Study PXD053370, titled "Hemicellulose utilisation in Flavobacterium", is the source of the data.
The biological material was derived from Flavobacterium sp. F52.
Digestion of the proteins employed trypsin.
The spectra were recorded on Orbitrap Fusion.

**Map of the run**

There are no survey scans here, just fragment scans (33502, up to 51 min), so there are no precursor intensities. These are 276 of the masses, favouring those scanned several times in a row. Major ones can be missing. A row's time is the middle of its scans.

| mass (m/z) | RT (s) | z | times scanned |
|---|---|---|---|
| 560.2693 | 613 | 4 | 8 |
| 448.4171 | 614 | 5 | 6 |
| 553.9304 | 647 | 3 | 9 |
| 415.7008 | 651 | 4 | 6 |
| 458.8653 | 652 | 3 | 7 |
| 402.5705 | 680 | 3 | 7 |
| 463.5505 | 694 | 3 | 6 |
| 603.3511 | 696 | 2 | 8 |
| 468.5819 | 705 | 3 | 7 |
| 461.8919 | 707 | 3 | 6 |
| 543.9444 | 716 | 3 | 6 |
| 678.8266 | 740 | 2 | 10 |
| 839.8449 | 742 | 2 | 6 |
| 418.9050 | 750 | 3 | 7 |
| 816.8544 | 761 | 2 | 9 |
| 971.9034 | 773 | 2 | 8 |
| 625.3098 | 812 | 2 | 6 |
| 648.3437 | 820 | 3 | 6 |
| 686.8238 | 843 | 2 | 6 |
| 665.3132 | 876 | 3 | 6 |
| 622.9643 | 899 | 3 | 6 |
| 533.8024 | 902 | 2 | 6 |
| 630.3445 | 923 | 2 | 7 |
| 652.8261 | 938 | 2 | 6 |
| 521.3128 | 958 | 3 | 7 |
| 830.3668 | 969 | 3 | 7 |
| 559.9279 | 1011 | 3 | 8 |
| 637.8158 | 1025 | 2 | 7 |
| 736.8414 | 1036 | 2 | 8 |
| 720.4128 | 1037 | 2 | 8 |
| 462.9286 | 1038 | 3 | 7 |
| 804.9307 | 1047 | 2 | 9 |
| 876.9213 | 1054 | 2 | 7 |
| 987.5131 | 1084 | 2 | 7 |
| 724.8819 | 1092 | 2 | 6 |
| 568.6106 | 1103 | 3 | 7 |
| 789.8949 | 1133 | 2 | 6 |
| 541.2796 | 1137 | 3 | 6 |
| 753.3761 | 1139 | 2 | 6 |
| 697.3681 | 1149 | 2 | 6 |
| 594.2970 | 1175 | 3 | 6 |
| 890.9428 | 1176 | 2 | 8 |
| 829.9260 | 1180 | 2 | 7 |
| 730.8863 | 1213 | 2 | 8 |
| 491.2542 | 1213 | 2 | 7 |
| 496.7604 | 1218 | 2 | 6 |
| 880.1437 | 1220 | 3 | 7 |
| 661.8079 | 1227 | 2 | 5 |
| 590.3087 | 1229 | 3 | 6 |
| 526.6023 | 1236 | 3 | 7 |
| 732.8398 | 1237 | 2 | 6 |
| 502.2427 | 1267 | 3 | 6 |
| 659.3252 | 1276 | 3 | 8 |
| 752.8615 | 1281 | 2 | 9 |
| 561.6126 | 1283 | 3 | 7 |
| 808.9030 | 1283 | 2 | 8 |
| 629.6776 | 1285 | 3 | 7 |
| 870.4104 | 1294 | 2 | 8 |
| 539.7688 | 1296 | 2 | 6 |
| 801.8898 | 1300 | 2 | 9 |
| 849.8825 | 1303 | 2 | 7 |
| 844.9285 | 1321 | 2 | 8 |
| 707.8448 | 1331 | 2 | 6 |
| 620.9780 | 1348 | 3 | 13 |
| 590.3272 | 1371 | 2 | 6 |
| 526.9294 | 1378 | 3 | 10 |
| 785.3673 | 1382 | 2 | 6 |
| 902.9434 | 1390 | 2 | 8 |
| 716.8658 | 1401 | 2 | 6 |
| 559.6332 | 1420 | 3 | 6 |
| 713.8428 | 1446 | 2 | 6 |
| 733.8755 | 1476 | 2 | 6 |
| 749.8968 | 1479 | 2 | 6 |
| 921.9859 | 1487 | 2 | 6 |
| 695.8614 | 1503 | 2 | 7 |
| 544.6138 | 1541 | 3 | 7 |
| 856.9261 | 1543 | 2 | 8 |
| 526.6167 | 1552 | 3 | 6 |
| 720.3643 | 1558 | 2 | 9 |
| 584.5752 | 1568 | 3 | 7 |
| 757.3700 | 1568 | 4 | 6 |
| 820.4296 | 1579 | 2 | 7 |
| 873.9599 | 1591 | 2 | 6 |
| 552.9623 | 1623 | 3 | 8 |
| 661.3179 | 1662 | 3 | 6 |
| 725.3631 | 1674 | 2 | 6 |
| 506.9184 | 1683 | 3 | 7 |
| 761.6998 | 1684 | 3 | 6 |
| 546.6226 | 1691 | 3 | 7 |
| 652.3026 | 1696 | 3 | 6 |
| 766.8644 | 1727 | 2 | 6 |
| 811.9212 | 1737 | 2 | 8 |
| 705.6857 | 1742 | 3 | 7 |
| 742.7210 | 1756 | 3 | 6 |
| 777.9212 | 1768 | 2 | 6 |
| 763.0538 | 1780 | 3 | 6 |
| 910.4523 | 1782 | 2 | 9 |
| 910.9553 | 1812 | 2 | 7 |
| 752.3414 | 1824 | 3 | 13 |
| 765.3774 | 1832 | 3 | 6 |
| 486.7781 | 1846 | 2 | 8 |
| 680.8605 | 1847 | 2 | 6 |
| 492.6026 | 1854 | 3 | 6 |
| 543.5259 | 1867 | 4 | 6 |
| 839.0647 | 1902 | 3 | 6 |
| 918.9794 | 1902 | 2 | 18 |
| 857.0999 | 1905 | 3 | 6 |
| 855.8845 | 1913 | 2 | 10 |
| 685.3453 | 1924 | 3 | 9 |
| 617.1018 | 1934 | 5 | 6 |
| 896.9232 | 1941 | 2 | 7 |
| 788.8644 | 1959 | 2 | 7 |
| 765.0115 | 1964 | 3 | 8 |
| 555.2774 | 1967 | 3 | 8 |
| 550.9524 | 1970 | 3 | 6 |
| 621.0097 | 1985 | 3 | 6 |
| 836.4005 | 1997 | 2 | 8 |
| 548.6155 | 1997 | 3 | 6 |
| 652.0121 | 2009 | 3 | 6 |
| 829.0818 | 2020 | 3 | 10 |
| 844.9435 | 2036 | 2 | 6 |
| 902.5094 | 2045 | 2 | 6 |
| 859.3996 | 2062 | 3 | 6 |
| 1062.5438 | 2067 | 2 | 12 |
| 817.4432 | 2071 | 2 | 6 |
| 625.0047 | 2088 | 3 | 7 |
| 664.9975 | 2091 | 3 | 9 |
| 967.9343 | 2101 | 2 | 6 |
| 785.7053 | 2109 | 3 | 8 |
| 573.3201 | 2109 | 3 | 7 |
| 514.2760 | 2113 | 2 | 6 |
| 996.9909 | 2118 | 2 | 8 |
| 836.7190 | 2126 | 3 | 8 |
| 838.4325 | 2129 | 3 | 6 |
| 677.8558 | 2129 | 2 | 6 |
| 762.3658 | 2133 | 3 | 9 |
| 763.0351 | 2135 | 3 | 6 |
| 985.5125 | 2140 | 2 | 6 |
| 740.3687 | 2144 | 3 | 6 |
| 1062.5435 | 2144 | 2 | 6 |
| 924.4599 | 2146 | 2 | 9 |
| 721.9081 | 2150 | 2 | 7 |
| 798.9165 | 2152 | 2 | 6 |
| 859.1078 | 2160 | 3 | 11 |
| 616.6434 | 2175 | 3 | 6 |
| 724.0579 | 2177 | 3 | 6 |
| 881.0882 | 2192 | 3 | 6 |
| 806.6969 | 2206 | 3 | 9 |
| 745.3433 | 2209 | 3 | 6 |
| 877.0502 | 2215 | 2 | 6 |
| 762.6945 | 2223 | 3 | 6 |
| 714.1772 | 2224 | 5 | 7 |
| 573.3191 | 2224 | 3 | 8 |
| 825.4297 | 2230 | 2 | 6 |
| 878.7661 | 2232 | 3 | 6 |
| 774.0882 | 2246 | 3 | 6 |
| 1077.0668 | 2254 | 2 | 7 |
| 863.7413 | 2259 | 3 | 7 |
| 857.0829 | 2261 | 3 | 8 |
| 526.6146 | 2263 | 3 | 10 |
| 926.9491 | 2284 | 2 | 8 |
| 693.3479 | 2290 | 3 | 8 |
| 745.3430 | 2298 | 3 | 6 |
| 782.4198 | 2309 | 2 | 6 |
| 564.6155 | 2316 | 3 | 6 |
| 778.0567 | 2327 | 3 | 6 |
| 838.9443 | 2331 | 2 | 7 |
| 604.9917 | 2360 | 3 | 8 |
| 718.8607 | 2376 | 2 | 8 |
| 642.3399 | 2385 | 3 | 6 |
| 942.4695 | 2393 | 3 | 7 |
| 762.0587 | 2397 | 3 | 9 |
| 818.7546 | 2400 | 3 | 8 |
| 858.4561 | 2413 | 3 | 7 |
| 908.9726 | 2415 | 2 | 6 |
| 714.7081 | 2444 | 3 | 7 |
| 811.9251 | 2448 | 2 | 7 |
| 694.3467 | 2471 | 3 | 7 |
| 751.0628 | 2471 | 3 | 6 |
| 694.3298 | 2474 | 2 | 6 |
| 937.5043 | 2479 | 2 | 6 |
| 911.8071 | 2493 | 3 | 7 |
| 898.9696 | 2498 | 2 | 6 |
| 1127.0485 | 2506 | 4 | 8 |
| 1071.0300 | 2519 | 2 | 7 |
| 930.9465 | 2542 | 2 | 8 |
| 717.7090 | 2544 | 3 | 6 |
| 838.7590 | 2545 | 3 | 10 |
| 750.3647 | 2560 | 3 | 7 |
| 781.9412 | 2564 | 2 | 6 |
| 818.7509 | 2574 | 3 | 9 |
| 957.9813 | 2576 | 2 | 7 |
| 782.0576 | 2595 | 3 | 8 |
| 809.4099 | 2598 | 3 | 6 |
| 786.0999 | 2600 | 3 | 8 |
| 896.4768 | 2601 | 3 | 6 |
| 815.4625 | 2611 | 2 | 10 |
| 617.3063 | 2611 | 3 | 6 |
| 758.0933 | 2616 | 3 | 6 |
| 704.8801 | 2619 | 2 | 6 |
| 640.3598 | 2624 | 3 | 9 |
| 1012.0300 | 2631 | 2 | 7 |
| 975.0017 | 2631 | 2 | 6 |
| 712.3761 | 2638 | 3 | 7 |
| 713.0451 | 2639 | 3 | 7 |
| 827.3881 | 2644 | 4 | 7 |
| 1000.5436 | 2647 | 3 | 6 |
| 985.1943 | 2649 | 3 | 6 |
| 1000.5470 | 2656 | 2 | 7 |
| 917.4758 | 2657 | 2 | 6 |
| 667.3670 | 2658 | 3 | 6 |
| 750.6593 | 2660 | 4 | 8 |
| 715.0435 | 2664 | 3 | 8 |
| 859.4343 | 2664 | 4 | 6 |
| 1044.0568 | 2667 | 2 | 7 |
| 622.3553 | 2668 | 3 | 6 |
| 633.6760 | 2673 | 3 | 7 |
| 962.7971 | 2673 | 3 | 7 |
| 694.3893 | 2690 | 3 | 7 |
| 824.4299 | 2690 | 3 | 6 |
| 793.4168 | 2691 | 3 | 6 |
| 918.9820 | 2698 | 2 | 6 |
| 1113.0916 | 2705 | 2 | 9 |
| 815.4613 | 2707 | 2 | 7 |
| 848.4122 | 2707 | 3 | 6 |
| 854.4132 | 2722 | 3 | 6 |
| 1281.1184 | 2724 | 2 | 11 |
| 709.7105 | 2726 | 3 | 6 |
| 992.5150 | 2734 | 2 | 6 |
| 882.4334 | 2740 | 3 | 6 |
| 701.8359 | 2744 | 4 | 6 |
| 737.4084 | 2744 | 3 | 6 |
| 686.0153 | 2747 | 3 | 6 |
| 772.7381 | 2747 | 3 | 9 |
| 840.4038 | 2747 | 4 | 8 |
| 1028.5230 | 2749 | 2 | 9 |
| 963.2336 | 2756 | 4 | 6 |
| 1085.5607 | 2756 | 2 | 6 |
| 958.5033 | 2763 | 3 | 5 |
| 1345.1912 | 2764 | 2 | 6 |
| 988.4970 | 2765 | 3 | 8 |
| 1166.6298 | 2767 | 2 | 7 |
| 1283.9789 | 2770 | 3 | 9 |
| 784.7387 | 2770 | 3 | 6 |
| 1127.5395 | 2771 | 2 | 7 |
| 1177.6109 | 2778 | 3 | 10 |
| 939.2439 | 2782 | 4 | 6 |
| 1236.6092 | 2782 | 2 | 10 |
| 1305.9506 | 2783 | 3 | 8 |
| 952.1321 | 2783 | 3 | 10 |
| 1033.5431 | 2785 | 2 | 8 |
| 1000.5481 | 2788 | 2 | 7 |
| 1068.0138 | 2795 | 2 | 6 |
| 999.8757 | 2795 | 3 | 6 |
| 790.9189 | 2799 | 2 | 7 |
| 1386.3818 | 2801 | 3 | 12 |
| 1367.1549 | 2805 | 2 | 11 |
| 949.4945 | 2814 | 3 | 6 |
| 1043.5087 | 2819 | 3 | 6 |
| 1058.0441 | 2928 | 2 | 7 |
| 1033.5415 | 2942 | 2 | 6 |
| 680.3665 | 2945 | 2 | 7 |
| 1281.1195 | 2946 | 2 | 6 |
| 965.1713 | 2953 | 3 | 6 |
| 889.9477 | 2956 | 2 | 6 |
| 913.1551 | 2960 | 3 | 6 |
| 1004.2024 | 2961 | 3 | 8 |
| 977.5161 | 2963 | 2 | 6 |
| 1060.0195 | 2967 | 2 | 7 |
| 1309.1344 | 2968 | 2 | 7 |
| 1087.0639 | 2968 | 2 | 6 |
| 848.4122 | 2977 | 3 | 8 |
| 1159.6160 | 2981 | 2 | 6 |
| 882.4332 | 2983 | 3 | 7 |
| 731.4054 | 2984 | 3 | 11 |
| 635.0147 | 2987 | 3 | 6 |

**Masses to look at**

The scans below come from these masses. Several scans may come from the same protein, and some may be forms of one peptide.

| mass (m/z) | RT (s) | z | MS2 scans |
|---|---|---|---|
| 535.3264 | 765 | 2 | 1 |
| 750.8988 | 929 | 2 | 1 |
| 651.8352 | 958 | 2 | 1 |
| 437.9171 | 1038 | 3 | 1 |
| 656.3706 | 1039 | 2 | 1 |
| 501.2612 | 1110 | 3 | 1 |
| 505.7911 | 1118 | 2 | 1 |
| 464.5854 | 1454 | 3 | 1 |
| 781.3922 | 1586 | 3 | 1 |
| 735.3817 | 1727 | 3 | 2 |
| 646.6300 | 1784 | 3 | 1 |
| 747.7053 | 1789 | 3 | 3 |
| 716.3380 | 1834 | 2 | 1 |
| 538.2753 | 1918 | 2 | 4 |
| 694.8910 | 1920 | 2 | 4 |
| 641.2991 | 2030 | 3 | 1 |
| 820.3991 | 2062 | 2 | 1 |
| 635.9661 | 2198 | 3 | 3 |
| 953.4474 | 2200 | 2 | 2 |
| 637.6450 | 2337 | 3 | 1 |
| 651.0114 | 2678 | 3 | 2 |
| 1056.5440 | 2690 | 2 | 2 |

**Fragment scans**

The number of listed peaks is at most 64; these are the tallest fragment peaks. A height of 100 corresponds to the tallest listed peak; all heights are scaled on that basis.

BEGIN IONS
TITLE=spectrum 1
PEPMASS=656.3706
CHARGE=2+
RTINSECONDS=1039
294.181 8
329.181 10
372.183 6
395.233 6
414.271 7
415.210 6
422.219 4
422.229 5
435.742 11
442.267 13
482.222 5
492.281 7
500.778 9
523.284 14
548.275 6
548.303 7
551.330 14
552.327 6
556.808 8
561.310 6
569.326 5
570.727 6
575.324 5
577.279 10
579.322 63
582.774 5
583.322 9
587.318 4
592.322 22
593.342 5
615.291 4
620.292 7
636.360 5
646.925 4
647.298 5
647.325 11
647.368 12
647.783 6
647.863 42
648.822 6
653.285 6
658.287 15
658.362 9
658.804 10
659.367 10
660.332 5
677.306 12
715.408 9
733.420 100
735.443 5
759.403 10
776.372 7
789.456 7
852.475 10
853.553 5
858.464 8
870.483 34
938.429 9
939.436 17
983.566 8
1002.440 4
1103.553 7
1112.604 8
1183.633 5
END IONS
Interpreted peaks:
733.420	y7
579.322	b5
647.863	parent-NH3²⁺
870.483	y8
592.322	y11²⁺
523.284	y5
551.330	a5
442.267	b4
647.368	parent-H2O²⁺
435.742	y8²⁺
329.181	b3
852.475	y8-H2O
715.408	y7-H2O
500.778	b10-H2O²⁺
583.322	b11²⁺
658.362	b6-H2O
294.181	y2
983.566	y9
556.808	y10²⁺
1112.604	y10
492.281	y9²⁺
414.271	a4
789.456	b7
548.303	y10-NH3²⁺
395.233	y3
561.310	b5-H2O
636.360	y6
1183.633	y11
587.318	int PIAGTF
Match: KAEIHPIAGTFK
Est. probability: 99%

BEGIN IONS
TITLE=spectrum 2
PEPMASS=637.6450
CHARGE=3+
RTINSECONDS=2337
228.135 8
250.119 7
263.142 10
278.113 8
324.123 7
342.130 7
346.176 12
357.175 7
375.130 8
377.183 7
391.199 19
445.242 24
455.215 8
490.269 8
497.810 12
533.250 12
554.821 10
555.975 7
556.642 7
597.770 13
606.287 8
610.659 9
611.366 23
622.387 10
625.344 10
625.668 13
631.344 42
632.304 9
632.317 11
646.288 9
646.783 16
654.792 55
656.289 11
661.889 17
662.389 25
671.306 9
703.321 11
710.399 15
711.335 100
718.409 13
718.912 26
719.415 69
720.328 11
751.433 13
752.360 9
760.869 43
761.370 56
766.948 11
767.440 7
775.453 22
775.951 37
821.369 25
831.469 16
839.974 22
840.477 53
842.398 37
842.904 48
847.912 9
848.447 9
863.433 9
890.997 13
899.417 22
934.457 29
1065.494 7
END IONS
Interpreted peaks:
711.335	y11²⁺
761.370	y12²⁺ M+1
654.792	y10²⁺
842.904	y13²⁺ M+1
760.869	y12²⁺
842.398	y13²⁺
934.457	y7
821.369	y6
899.417	y14²⁺
391.199	b3
597.770	y9²⁺
346.176	int MIT
533.250	y8²⁺
720.328	y5
646.288	y10-NH3²⁺
752.360	y12-NH3²⁺
490.269	b4
375.130	int NEM
228.135	b2
606.287	y4
1065.494	y8
357.175	int INE
377.183	int NYV
Match: INYVINEMITNHMYR
Est. probability: 99%

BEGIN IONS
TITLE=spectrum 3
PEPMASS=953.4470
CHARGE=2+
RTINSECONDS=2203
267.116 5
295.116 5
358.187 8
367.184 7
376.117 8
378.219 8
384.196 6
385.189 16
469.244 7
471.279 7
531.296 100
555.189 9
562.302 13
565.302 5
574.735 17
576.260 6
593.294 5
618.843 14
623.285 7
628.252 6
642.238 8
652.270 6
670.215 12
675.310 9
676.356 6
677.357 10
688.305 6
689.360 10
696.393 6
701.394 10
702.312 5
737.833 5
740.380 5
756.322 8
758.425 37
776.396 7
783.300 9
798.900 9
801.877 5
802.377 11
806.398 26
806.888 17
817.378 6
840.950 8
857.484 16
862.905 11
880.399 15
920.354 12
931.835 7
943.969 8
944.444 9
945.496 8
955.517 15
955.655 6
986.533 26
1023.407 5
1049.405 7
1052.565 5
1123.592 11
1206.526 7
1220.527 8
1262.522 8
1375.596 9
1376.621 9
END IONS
Interpreted peaks:
531.296	y5
758.425	y8
986.533	y10
806.398	y15²⁺
574.735	b9²⁺
385.189	int PGVM
857.484	y9
880.399	b16²⁺
618.843	y12²⁺
562.302	y11²⁺
670.215	b5
920.354	b7
1123.592	y11
862.905	y16-H2O²⁺
701.394	y7
555.189	b4
783.300	b6
1375.596	b12
944.444	parent-H2O²⁺
1262.522	b11
376.117	int MED
756.322	b14-H2O²⁺
1049.405	b8
676.356	y13²⁺
688.305	b12²⁺
295.116	b2
267.116	a2
Match: YMMEDIHEVGGIPGVMK
Est. probability: 99%

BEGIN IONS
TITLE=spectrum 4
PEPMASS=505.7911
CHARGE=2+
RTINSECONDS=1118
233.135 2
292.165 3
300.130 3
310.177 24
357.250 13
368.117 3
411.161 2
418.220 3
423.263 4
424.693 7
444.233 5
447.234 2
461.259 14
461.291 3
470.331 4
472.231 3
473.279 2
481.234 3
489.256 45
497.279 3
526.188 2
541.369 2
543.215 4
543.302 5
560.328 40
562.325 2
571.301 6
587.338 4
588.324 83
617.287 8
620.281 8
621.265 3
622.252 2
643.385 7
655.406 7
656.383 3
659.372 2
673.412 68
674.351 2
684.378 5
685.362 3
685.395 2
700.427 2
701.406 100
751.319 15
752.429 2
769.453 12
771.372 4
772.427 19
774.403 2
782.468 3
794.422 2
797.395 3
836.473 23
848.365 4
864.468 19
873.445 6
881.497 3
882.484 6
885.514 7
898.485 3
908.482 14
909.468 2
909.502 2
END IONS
Interpreted peaks:
701.406	b6
588.324	b5
673.412	a6
489.256	b4
560.328	a5
310.177	y2
836.473	a7
864.468	b7
461.259	a4
571.301	b5-NH3
684.378	b6-NH3
423.263	y3
497.279	parent-NH3²⁺
418.220	b3
292.165	y2-H2O
472.231	b4-NH3
Match: RFNAVIYK
Est. probability: 99%

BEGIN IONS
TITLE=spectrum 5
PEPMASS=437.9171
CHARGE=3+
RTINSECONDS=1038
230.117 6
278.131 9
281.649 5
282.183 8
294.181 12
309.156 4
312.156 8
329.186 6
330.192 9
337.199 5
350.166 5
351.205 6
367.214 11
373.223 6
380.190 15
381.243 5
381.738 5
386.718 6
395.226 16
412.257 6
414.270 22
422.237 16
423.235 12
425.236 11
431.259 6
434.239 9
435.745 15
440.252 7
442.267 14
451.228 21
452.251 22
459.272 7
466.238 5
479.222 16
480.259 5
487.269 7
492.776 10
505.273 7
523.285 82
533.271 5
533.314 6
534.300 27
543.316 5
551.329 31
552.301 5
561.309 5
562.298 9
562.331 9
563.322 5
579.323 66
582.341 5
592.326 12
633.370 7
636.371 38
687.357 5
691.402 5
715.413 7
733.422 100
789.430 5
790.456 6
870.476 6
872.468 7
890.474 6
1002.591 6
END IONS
The same neutral mass as scan 1, at another charge and at about the same time. Recurring here: that scan's y2, y3, y5, y6, y7, y8, y8²⁺ and y11²⁺.
Interpreted peaks:
733.422	y7
523.285	y5
579.323	b5
636.371	y6
551.329	a5
452.251	y4
414.270	a4
451.228	int AEIH
395.226	y3
422.237	b8-NH3²⁺
435.745	y8²⁺
380.190	int EIH
442.267	b4
294.181	y2
592.326	y11²⁺
367.214	y7²⁺
425.236	b4-NH3
434.239	y4-H2O
562.298	b5-NH3
282.183	int PIA
312.156	b3-NH3
440.252	int PIAGT
715.413	y7-H2O
459.272	b9²⁺
505.273	y5-H2O
329.186	b3
386.718	b7-NH3²⁺
870.476	y8
561.309	b5-H2O
281.649	b5-NH3²⁺
Match: KAEIHPIAGTFK
Est. probability: 99%

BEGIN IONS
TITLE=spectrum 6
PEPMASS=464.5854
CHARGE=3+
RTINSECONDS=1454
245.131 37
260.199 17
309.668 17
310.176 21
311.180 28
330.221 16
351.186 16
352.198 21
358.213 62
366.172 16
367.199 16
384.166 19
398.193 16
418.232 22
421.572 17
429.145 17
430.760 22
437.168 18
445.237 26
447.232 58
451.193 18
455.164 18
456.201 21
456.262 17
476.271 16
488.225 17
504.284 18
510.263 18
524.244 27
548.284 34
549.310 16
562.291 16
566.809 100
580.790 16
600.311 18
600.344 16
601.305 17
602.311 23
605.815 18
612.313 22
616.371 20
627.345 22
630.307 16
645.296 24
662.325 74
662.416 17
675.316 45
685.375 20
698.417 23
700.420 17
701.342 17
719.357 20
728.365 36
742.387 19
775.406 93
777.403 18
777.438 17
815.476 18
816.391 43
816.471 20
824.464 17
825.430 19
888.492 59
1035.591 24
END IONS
Interpreted peaks:
566.809	y9²⁺
775.406	y6
662.325	y5
358.213	int PFI
888.492	y7
447.232	y3
548.284	y4
645.296	y5-NH3
310.176	y2
600.311	b5-NH3
Match: MKPFILNTHYK
Est. probability: 99%

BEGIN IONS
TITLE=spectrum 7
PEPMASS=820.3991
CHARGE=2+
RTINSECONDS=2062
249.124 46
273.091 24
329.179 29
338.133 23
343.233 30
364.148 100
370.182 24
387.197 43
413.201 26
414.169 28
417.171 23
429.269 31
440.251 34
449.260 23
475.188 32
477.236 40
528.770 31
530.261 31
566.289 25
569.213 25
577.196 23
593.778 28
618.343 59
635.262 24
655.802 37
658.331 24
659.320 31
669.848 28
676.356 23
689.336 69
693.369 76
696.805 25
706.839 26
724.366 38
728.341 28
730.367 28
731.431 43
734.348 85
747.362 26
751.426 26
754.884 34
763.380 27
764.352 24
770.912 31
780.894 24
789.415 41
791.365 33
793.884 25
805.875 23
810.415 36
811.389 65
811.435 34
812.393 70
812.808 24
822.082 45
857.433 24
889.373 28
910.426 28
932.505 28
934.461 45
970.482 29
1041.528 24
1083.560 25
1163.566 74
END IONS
Interpreted peaks:
364.148	b3
1163.566	y11
811.389	parent-H2O²⁺
618.343	y6
249.124	b2
731.431	y7
477.236	b4
530.261	b5-H2O
329.179	int NIT
932.505	y9
Match: TFDIAC[Carbamidomethyl]SNITIAGEK
Est. probability: 90%

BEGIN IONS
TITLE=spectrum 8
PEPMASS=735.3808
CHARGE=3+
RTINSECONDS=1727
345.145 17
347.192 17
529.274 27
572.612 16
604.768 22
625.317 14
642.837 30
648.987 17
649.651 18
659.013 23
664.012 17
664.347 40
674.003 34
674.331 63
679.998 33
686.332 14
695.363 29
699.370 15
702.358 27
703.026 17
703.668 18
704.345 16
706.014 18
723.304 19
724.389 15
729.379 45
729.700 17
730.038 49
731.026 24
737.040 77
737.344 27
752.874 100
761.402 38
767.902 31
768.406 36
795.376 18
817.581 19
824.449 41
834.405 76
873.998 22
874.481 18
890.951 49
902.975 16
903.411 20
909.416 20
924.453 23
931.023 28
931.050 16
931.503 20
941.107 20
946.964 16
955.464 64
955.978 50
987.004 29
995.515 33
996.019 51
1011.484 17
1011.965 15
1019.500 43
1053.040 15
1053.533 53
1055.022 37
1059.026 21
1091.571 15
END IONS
Interpreted peaks:
996.019	y17²⁺ M+1
729.379	parent-H2O³⁺
824.449	y14²⁺
768.406	y13²⁺ M+1
995.515	y17²⁺
767.902	y13²⁺
642.837	y11²⁺
987.004	y17-NH3²⁺
702.358	y18³⁺
529.274	b9²⁺
924.453	b16²⁺
729.700	parent-NH3³⁺
699.370	y12²⁺
1053.040	y18²⁺
Match: VDENVIHIHGDKDEVFPIK
Est. probability: 90%

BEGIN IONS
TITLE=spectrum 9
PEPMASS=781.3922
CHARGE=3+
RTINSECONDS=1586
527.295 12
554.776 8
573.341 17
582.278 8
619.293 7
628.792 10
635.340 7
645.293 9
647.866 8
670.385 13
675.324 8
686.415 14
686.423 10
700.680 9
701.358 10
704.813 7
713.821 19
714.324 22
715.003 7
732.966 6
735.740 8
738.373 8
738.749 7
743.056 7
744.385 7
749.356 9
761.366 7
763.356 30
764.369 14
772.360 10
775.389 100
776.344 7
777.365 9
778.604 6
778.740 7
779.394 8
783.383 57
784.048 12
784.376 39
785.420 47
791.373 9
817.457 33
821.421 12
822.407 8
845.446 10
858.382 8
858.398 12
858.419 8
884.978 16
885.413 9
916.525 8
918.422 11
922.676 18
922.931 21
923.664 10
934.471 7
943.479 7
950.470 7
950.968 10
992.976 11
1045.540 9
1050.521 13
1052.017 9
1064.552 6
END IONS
Interpreted peaks:
775.389	parent-H2O³⁺
817.457	y7
763.356	b13²⁺
714.324	b12²⁺ M+1
713.821	b12²⁺
573.341	y5
884.978	y15²⁺
1050.521	y18²⁺
527.295	y9²⁺
686.423	y6
885.413	b15²⁺
700.680	y18³⁺
645.293	b11²⁺
738.373	y19³⁺
916.525	y8
635.340	y11²⁺
704.813	b12-H2O²⁺
Match: ELSEDKKENSEHVMLVDLAR
Est. probability: 90%

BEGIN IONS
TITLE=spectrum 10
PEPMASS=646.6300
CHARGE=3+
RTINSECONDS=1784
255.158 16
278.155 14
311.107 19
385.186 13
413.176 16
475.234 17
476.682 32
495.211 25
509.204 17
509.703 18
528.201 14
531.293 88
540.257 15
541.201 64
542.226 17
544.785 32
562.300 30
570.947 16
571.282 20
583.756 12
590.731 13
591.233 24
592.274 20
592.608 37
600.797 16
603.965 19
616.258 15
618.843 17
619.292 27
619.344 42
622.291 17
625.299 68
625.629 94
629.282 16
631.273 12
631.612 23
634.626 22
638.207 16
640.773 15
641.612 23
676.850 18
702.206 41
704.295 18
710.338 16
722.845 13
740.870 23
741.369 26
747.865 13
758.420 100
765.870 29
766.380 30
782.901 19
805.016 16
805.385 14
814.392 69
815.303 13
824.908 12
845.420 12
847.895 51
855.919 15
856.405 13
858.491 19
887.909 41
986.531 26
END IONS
Compared with scan 3, this peptide measures about 31.99 Da heavier. The peaks in common include scan 3's y5, y8, y10, y11²⁺ and y12²⁺. Moved by the same mass, divided by the ion's charge: scan 3's b5 to 702.206, b6 to 815.303, b9²⁺ to 590.731, b12²⁺ to 704.295.
Interpreted peaks:
758.420	y8
625.629	parent-CH4SO³⁺ M+1
531.293	y5
814.392	y15²⁺
625.299	parent-CH4SO³⁺
541.201	b8²⁺
887.909	y16²⁺
702.206	b5
592.608	y16³⁺ M+1
476.682	b7²⁺
562.300	y11²⁺
986.531	y10
741.369	y14²⁺ M+1
740.870	y14²⁺
592.274	y16³⁺
311.107	b2
704.295	b12²⁺
618.843	y12²⁺
638.207	b5-CH4SO
805.385	y15-H2O²⁺
278.155	y2
590.731	b9²⁺
815.303	b6
Match: YM[Oxidation]M[Oxidation]EDIHEVGGIPGVMK
Est. probability: 99%

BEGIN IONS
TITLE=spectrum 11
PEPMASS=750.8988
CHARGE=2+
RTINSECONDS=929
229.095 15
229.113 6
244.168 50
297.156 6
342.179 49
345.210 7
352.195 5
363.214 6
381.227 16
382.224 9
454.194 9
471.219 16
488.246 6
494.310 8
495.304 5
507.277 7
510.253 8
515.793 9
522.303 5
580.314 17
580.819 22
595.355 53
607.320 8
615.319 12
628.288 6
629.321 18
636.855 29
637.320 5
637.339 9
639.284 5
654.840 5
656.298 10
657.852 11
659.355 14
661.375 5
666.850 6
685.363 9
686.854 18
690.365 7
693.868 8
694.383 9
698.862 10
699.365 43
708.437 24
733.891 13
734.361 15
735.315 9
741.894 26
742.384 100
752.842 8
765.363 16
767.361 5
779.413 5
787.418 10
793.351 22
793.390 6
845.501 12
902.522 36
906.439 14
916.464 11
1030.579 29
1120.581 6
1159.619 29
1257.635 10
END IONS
Interpreted peaks:
742.384	parent-NH3²⁺
595.355	y5
244.168	y2
342.179	b3
902.522	y8
636.855	y11²⁺
1030.579	y9
1159.619	y10
741.894	parent-H2O²⁺
708.437	y6
793.351	b7
580.819	y10²⁺ M+1
629.321	b11²⁺
580.314	y10²⁺
381.227	y3
471.219	b4
765.363	a7
229.095	b2
906.439	b8
845.501	y7
1257.635	b11
656.298	b6
515.793	y9²⁺
454.194	b4-NH3
685.363	y12-NH3²⁺
693.868	y12²⁺
494.310	y4
507.277	y9-NH3²⁺
1120.581	b10
363.214	y3-H2O
352.195	int HIT
639.284	b6-NH3
Match: NNIEQGHITLHPK
Est. probability: 99%

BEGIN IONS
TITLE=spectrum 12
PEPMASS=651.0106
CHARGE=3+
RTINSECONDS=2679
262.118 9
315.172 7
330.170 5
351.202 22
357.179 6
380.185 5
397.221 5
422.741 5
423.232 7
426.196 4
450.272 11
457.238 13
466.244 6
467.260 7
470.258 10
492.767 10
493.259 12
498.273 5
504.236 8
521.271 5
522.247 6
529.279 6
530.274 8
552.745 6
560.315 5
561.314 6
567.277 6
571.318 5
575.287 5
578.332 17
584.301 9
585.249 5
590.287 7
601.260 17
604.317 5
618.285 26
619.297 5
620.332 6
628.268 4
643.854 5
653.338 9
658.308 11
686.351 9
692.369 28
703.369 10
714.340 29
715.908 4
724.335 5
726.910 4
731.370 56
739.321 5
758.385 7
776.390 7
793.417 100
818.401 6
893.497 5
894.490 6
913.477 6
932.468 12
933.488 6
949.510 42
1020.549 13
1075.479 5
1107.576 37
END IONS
Interpreted peaks:
793.417	y7
731.370	b6
949.510	y9
1107.576	y11
714.340	b6-NH3
692.369	y6
618.285	b5
351.202	y3
578.332	y5
601.260	b5-NH3
1020.549	y10
932.468	y9-NH3
450.272	y4
470.258	int IENL
262.118	b2
504.236	b4
776.390	y7-NH3
357.179	int NIE
913.477	b8-H2O
Match: FNIENLLSAGVTNQVFGK
Est. probability: 99%

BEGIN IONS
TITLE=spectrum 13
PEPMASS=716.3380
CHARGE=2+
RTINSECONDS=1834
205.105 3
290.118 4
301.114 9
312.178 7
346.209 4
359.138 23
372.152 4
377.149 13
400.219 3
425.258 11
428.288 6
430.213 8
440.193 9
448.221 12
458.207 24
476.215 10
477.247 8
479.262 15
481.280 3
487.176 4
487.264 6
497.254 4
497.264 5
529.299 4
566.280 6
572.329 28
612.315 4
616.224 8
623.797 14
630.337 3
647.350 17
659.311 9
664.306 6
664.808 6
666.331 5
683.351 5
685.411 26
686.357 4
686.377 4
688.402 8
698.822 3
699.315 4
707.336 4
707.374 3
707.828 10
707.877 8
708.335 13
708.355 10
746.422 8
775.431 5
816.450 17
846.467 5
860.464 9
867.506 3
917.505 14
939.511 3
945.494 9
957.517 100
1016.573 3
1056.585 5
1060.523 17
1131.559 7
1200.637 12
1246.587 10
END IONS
Interpreted peaks:
572.329	y4
685.411	y5
1060.523	y8
816.450	y6
623.797	y10²⁺
708.335	parent-NH3²⁺ M+1
425.258	y3
707.828	parent-NH3²⁺
1246.587	y10
945.494	y7
659.311	y11²⁺
301.114	b3
616.224	b6
312.178	y2
1131.559	y9
566.280	y9²⁺
707.336	parent-H2O²⁺
487.176	b5
372.152	b4
400.219	y6-NH3²⁺
Match: NADADEMLFIHR
Est. probability: 99%
Likely interfering peptide: TMGSVPNVGLMAQK (2+), giving b3 290.118, y3 346.209, b4 377.149, b5 476.215, y4 477.247, y6 647.350, y7 746.422, y8 860.464, y9 957.517, y10 1056.585, y12 1200.637

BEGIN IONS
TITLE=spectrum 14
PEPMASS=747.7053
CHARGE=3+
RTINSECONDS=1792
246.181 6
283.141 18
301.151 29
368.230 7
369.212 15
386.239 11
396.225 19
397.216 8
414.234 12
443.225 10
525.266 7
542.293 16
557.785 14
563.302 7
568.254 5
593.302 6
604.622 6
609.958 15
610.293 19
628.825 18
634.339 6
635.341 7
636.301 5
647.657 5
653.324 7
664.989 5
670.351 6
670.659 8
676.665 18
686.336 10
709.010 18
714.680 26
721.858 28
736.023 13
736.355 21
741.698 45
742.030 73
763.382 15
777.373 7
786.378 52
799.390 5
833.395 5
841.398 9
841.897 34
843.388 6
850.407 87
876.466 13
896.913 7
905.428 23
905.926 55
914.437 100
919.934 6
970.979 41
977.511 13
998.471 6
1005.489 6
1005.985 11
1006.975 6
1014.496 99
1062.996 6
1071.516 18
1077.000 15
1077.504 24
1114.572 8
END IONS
Interpreted peaks:
914.437	y17²⁺
1014.496	y19²⁺
850.407	y16²⁺
742.030	parent-NH3³⁺
905.926	y17-NH3²⁺
786.378	y15²⁺
741.698	parent-H2O³⁺
970.979	y18²⁺
841.897	y16-NH3²⁺
301.151	b3
721.858	y14²⁺
714.680	y20³⁺
905.428	y17-H2O²⁺
396.225	b4-H2O
1071.516	y20²⁺
283.141	b3-H2O
628.825	y12²⁺
676.665	y19³⁺
542.293	b5
763.382	y7
557.785	y10²⁺
977.511	y9
876.466	y8
414.234	b4
1005.985	y19-NH3²⁺
386.239	a4
686.336	y13²⁺
443.225	int NSLQ
841.398	y16-H2O²⁺
1114.572	y10
777.373	y15-H2O²⁺
653.324	b6-NH3
563.302	y5
525.266	b5-NH3
998.471	b19²⁺
1005.489	y19-H2O²⁺
593.302	y11²⁺
1062.996	y20-NH3²⁺
246.181	y2
634.339	y6
670.351	b6
799.390	b7
647.657	y18³⁺
Match: VNSLQQEADAAHTIEATTDVK
Est. probability: 99%

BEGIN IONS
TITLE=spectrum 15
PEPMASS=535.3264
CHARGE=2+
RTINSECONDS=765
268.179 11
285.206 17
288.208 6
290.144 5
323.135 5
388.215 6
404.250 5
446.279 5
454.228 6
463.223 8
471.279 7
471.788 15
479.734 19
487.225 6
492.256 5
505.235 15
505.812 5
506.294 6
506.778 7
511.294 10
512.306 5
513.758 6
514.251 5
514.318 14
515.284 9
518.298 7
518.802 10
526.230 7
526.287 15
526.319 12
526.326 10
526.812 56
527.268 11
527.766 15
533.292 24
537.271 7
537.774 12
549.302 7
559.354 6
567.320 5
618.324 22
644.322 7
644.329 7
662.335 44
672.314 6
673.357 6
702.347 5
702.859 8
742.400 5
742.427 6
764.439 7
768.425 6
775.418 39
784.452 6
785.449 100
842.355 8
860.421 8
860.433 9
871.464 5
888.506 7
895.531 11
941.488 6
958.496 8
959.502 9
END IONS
Interpreted peaks:
785.449	y7
526.812	parent-NH3²⁺
285.206	b2
526.319	parent-H2O²⁺
895.531	b8
268.179	b2-NH3
511.294	b4
471.279	y8²⁺
764.439	b7-H2O
288.208	y2
559.354	y5
768.425	y7-NH3
446.279	y4
Match: KRPEIGTIR
Est. probability: 99%

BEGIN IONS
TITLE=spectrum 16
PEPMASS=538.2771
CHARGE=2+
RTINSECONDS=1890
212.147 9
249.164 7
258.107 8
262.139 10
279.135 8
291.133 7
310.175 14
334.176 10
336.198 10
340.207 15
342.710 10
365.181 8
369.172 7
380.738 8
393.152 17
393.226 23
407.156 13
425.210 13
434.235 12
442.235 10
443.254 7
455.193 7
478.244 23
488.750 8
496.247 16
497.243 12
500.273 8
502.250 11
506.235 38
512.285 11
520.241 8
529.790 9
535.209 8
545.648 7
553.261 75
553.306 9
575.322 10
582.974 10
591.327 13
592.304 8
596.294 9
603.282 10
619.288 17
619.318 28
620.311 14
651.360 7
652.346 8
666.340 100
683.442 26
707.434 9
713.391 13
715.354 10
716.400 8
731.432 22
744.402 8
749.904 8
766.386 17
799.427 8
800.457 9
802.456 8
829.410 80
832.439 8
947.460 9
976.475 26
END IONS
Interpreted peaks:
666.340	y6
829.410	y7
553.261	y5
976.475	y8
496.247	y4
407.156	int GAYD
425.210	y3
262.139	y2
334.176	int YLG
488.750	y8²⁺
651.360	b6
Match: VFYLGAYDK
Est. probability: 99%

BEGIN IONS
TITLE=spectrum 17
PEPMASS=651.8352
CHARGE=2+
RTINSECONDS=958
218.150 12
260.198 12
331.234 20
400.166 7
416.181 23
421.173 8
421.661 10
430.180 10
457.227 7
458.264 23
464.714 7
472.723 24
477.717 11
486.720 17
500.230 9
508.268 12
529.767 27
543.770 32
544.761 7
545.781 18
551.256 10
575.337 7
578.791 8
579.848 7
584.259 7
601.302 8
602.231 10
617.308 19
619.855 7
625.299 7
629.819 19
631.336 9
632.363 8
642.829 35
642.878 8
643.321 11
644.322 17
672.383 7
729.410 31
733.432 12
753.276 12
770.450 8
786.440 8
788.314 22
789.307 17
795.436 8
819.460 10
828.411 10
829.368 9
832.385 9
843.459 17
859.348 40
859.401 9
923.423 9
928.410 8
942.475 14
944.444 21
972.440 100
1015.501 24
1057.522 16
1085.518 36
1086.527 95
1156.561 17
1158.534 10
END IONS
Interpreted peaks:
972.440	b9
859.348	b8
1085.518	b10
642.829	parent-H2O²⁺
458.264	y8²⁺
788.314	b7
944.444	a9
331.234	y3
486.720	b9²⁺
1156.561	b11
1057.522	a10
218.150	y2
643.321	parent-NH3²⁺
477.717	b9-H2O²⁺
430.180	b8²⁺
421.661	b8-NH3²⁺
421.173	b8-H2O²⁺
578.791	b11²⁺
601.302	y11²⁺
Match: TGNDERDALLAK
Est. probability: 98%
Likely interfering peptide: AFAGDNPDKELK (2+), giving y2 260.198, y5 632.363, y6 729.410, y7 843.459, y9 1015.501, b11 1158.534

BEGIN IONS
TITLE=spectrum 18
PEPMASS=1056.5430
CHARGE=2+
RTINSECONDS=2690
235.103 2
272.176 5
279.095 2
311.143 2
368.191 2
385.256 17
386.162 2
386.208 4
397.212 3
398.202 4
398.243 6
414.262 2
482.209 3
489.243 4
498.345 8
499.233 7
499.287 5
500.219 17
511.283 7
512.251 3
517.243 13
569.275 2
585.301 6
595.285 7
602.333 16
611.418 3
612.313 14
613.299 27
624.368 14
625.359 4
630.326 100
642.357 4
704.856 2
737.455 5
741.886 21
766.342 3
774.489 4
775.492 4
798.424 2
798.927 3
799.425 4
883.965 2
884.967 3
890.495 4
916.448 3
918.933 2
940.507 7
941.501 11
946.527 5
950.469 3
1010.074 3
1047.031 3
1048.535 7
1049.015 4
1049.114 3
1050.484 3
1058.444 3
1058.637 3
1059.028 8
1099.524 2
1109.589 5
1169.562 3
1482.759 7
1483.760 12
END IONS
Interpreted peaks:
630.326	b6
613.299	b6-NH3
741.886	y12²⁺
500.219	b5-NH3
385.256	y3
602.333	a6
612.313	b6-H2O
517.243	b5
1483.760	y12 M+1
498.345	y4
1482.759	y12
499.233	b5-H2O
940.507	y16²⁺
398.243	int LGNI
272.176	y2
946.527	y8
1109.589	y9
774.489	y6
799.425	y13²⁺ M+2
798.927	y13²⁺ M+1
611.418	y5
883.965	y15²⁺
798.424	y13²⁺
279.095	int DY
Match: TMLGNIPFEYGDYLIIPR
Est. probability: 99%

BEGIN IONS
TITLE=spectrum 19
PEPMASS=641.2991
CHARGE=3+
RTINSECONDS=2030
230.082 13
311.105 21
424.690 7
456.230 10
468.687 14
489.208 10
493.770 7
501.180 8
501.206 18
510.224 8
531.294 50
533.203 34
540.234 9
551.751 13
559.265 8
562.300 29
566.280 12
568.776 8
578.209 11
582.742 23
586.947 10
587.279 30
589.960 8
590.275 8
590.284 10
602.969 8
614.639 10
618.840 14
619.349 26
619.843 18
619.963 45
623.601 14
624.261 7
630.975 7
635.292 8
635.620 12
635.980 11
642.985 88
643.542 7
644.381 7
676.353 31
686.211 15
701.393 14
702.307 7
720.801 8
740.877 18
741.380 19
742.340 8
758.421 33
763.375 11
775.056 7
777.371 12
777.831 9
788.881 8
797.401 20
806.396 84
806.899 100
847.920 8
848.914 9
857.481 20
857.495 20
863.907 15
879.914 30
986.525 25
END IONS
Relative to scan 10, the neutral mass is about 15.99 Da lighter. The peaks in common include that scan's b2, y5, y8, y10, y11²⁺, y12²⁺ and y14²⁺. Shifted by that mass, divided by the ion's charge: scan 10's b5 to 686.211, b7²⁺ to 468.687, b8²⁺ to 533.203, b9²⁺ to 582.742, y15²⁺ to 806.396.
Interpreted peaks:
806.899	y15²⁺ M+1
806.396	y15²⁺
531.294	y5
619.963	parent-CH4SO³⁺
533.203	b8²⁺
758.421	y8
676.353	y13²⁺
879.914	y16²⁺
562.300	y11²⁺
986.525	y10
582.742	b9²⁺
311.105	b2
857.495	y9
797.401	y15-H2O²⁺
741.380	y14²⁺ M+1
740.877	y14²⁺
686.211	b5
618.840	y12²⁺
701.393	y7
468.687	b7²⁺
635.620	parent-NH3³⁺
586.947	y16³⁺
635.292	parent-H2O³⁺
847.920	y16-CH4SO²⁺
644.381	y6
493.770	y10²⁺
Match: YM[Oxidation]MEDIHEVGGIPGVMK
Est. probability: 99%

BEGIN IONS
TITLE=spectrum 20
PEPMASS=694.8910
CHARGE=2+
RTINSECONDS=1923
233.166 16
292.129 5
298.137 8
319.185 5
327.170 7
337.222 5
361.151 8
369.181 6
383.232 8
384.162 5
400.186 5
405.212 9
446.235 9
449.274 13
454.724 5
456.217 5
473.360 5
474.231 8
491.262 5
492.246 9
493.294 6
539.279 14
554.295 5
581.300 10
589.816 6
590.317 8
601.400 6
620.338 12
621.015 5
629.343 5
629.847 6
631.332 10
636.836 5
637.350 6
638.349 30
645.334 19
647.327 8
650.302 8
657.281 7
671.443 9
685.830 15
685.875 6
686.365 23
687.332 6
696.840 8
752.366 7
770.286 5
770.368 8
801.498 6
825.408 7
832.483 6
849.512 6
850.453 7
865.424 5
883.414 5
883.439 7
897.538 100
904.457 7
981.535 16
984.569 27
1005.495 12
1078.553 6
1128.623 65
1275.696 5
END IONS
Interpreted peaks:
897.538	y8
1128.623	y11
638.349	y12²⁺
984.569	y9
233.166	a2
539.279	int PEAQI
449.274	y8²⁺
492.246	b5
405.212	b4
671.443	y6
298.137	int PEA
474.231	b5-H2O
629.847	y12-H2O²⁺ M+1
1275.696	y12
629.343	y12-H2O²⁺
292.129	int FGS
Match: IFGSSPEAQIIVK
Est. probability: 90%

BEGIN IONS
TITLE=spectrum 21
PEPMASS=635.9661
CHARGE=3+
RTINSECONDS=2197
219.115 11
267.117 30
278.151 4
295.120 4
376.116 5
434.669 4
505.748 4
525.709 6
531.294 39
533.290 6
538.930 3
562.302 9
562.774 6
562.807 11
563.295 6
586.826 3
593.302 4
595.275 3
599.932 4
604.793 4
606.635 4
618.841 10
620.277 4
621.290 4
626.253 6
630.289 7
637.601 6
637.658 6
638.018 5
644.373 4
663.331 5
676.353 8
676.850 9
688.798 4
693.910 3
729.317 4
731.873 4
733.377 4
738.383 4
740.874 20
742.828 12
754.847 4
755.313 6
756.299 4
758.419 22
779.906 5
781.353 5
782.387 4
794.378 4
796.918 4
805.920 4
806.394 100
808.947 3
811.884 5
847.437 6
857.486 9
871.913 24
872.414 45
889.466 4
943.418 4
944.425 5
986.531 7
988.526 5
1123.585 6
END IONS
Same neutral mass as scan 3, at another charge and at about the same time. Shared peaks include scan 3's y8, y9, y10, y11, y11²⁺, y12²⁺, y13²⁺ and y15²⁺.
Interpreted peaks:
806.394	y15²⁺
872.414	y16²⁺ M+1
531.294	y5
267.117	a2
871.913	y16²⁺
758.419	y8
740.874	y14²⁺
562.807	y11²⁺ M+1
618.841	y12²⁺
562.302	y11²⁺
857.486	y9
676.850	y13²⁺ M+1
676.353	y13²⁺
986.531	y10
630.289	parent-NH3³⁺
1123.585	y11
376.116	int MED
278.151	y2
731.873	y14-H2O²⁺
644.373	y6
Match: YMMEDIHEVGGIPGVMK
Est. probability: 99%

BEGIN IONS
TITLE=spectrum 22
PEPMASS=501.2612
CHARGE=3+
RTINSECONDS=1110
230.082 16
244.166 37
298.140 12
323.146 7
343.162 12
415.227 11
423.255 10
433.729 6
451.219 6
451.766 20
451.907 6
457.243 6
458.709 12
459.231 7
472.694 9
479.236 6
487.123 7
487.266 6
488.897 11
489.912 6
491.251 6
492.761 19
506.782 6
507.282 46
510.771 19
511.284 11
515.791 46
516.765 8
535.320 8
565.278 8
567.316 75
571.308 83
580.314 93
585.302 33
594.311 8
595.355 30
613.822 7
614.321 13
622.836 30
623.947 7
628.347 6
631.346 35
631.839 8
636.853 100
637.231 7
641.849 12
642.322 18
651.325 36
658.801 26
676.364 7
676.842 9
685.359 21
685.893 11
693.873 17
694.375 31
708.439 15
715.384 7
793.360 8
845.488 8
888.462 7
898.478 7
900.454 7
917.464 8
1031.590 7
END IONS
Compared with scan 11, the neutral mass is about 0.98 Da heavier. Shared peaks include scan 11's y2, y5, y6, y7, y9²⁺, y10²⁺, y11²⁺ and y12²⁺. Moved by the same mass: that scan's b3 to 343.162.
Interpreted peaks:
636.853	y11²⁺
580.314	y10²⁺
571.308	y10-H2O²⁺
515.791	y9²⁺
507.282	y9-NH3²⁺
244.166	y2
595.355	y5
685.359	y12-NH3²⁺
451.766	y8²⁺
693.873	y12²⁺
230.082	b2
708.439	y6
343.162	b3
423.255	y7²⁺
845.488	y7
323.146	int QGH
628.347	y11-NH3²⁺
506.782	y9-H2O²⁺
Match: N[Deamidated]NIEQGHITLHPK
Est. probability: 50%
Other possibilities: NN[Deamidated]IEQGHITLHPK (prob. 50%)
Too few site-determining ions to place the modification firmly.

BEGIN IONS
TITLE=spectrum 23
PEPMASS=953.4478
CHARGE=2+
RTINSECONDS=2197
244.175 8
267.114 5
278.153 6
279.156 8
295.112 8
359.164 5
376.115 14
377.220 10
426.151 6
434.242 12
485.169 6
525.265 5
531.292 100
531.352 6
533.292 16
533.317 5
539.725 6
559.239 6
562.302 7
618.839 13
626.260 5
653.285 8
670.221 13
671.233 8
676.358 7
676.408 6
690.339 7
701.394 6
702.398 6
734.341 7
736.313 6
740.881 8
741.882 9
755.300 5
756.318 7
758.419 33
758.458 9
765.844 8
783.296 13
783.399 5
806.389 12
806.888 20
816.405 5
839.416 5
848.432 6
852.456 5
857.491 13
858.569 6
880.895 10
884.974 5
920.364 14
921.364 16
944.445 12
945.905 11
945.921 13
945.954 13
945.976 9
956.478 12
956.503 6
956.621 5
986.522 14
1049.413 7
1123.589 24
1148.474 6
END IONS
Same precursor as scan 3 and at about the same time. The peaks in common include scan 3's y8, y9, y10, y11, y11²⁺, y12²⁺, y13²⁺ and y15²⁺.
Interpreted peaks:
531.292	y5
758.419	y8
1123.589	y11
806.888	y15²⁺ M+1
921.364	b7 M+1
986.522	y10
376.115	int MED
920.364	b7
670.221	b5
783.296	b6
618.839	y12²⁺
857.491	y9
806.389	y15²⁺
944.445	parent-H2O²⁺
434.242	y4
377.220	y3
295.112	b2
740.881	y14²⁺
1049.413	b8
562.302	y11²⁺
676.358	y13²⁺
278.153	y2
701.394	y7
426.151	b3
1148.474	b9
267.114	a2
Match: YMMEDIHEVGGIPGVMK
Est. probability: 99%

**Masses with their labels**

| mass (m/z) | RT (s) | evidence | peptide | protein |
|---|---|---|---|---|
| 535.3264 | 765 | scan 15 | KRPEIGTIR | - |
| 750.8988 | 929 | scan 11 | NNIEQGHITLHPK | Homogentisate 1,2-dioxygenase (A0ABY0LDB6) |
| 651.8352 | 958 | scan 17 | TGNDERDALLAK | trpE |
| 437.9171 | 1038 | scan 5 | KAEIHPIAGTFK | trpE |
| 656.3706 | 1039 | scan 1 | KAEIHPIAGTFK | trpE |
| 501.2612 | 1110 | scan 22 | N[Deamidated]NIEQGHITLHPK (site uncertain) | Homogentisate 1,2-dioxygenase (A0ABY0LDB6) |
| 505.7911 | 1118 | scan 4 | RFNAVIYK | - |
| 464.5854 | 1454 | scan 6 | MKPFILNTHYK | trpE |
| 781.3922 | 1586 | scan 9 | ELSEDKKENSEHVMLVDLAR | trpE |
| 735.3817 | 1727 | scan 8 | VDENVIHIHGDKDEVFPIK | - |
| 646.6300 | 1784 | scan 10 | YM[Oxidation]M[Oxidation]EDIHEVGGIPGVMK | - |
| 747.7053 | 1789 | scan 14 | VNSLQQEADAAHTIEATTDVK | - |
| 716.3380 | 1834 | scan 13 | NADADEMLFIHR | Homogentisate 1,2-dioxygenase (A0ABY0LDB6) |
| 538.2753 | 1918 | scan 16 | VFYLGAYDK | - |
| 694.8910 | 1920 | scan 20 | IFGSSPEAQIIVK | trpE |
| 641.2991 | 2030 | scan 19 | YM[Oxidation]MEDIHEVGGIPGVMK | - |
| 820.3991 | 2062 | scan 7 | TFDIAC[Carbamidomethyl]SNITIAGEK | - |
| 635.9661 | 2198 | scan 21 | YMMEDIHEVGGIPGVMK | - |
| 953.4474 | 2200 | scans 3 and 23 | YMMEDIHEVGGIPGVMK | - |
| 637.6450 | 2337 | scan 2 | INYVINEMITNHMYR | - |
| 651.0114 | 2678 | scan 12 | FNIENLLSAGVTNQVFGK | - |
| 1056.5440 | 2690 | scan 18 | TMLGNIPFEYGDYLIIPR | Homogentisate 1,2-dioxygenase (A0ABY0LDB6) |

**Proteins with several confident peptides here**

- Scans 1, 5, 6, 9, 17 and 20: 5 peptides of Anthranilate synthase component 1 (trpE, A0AAC9D3G3, Flavobacterium anhuiense). These scans cover residues 1-11, 263-275, 278-289 and 291-322 of its 466 residues.
- Scans 11, 13, 18 and 22: 3 peptides of Homogentisate 1,2-dioxygenase (SAMN02927916_1140, A0ABY0LDB6, Flavobacterium anhuiense). These scans cover residues 118-129, 136-153 and 320-332 of its 385 residues.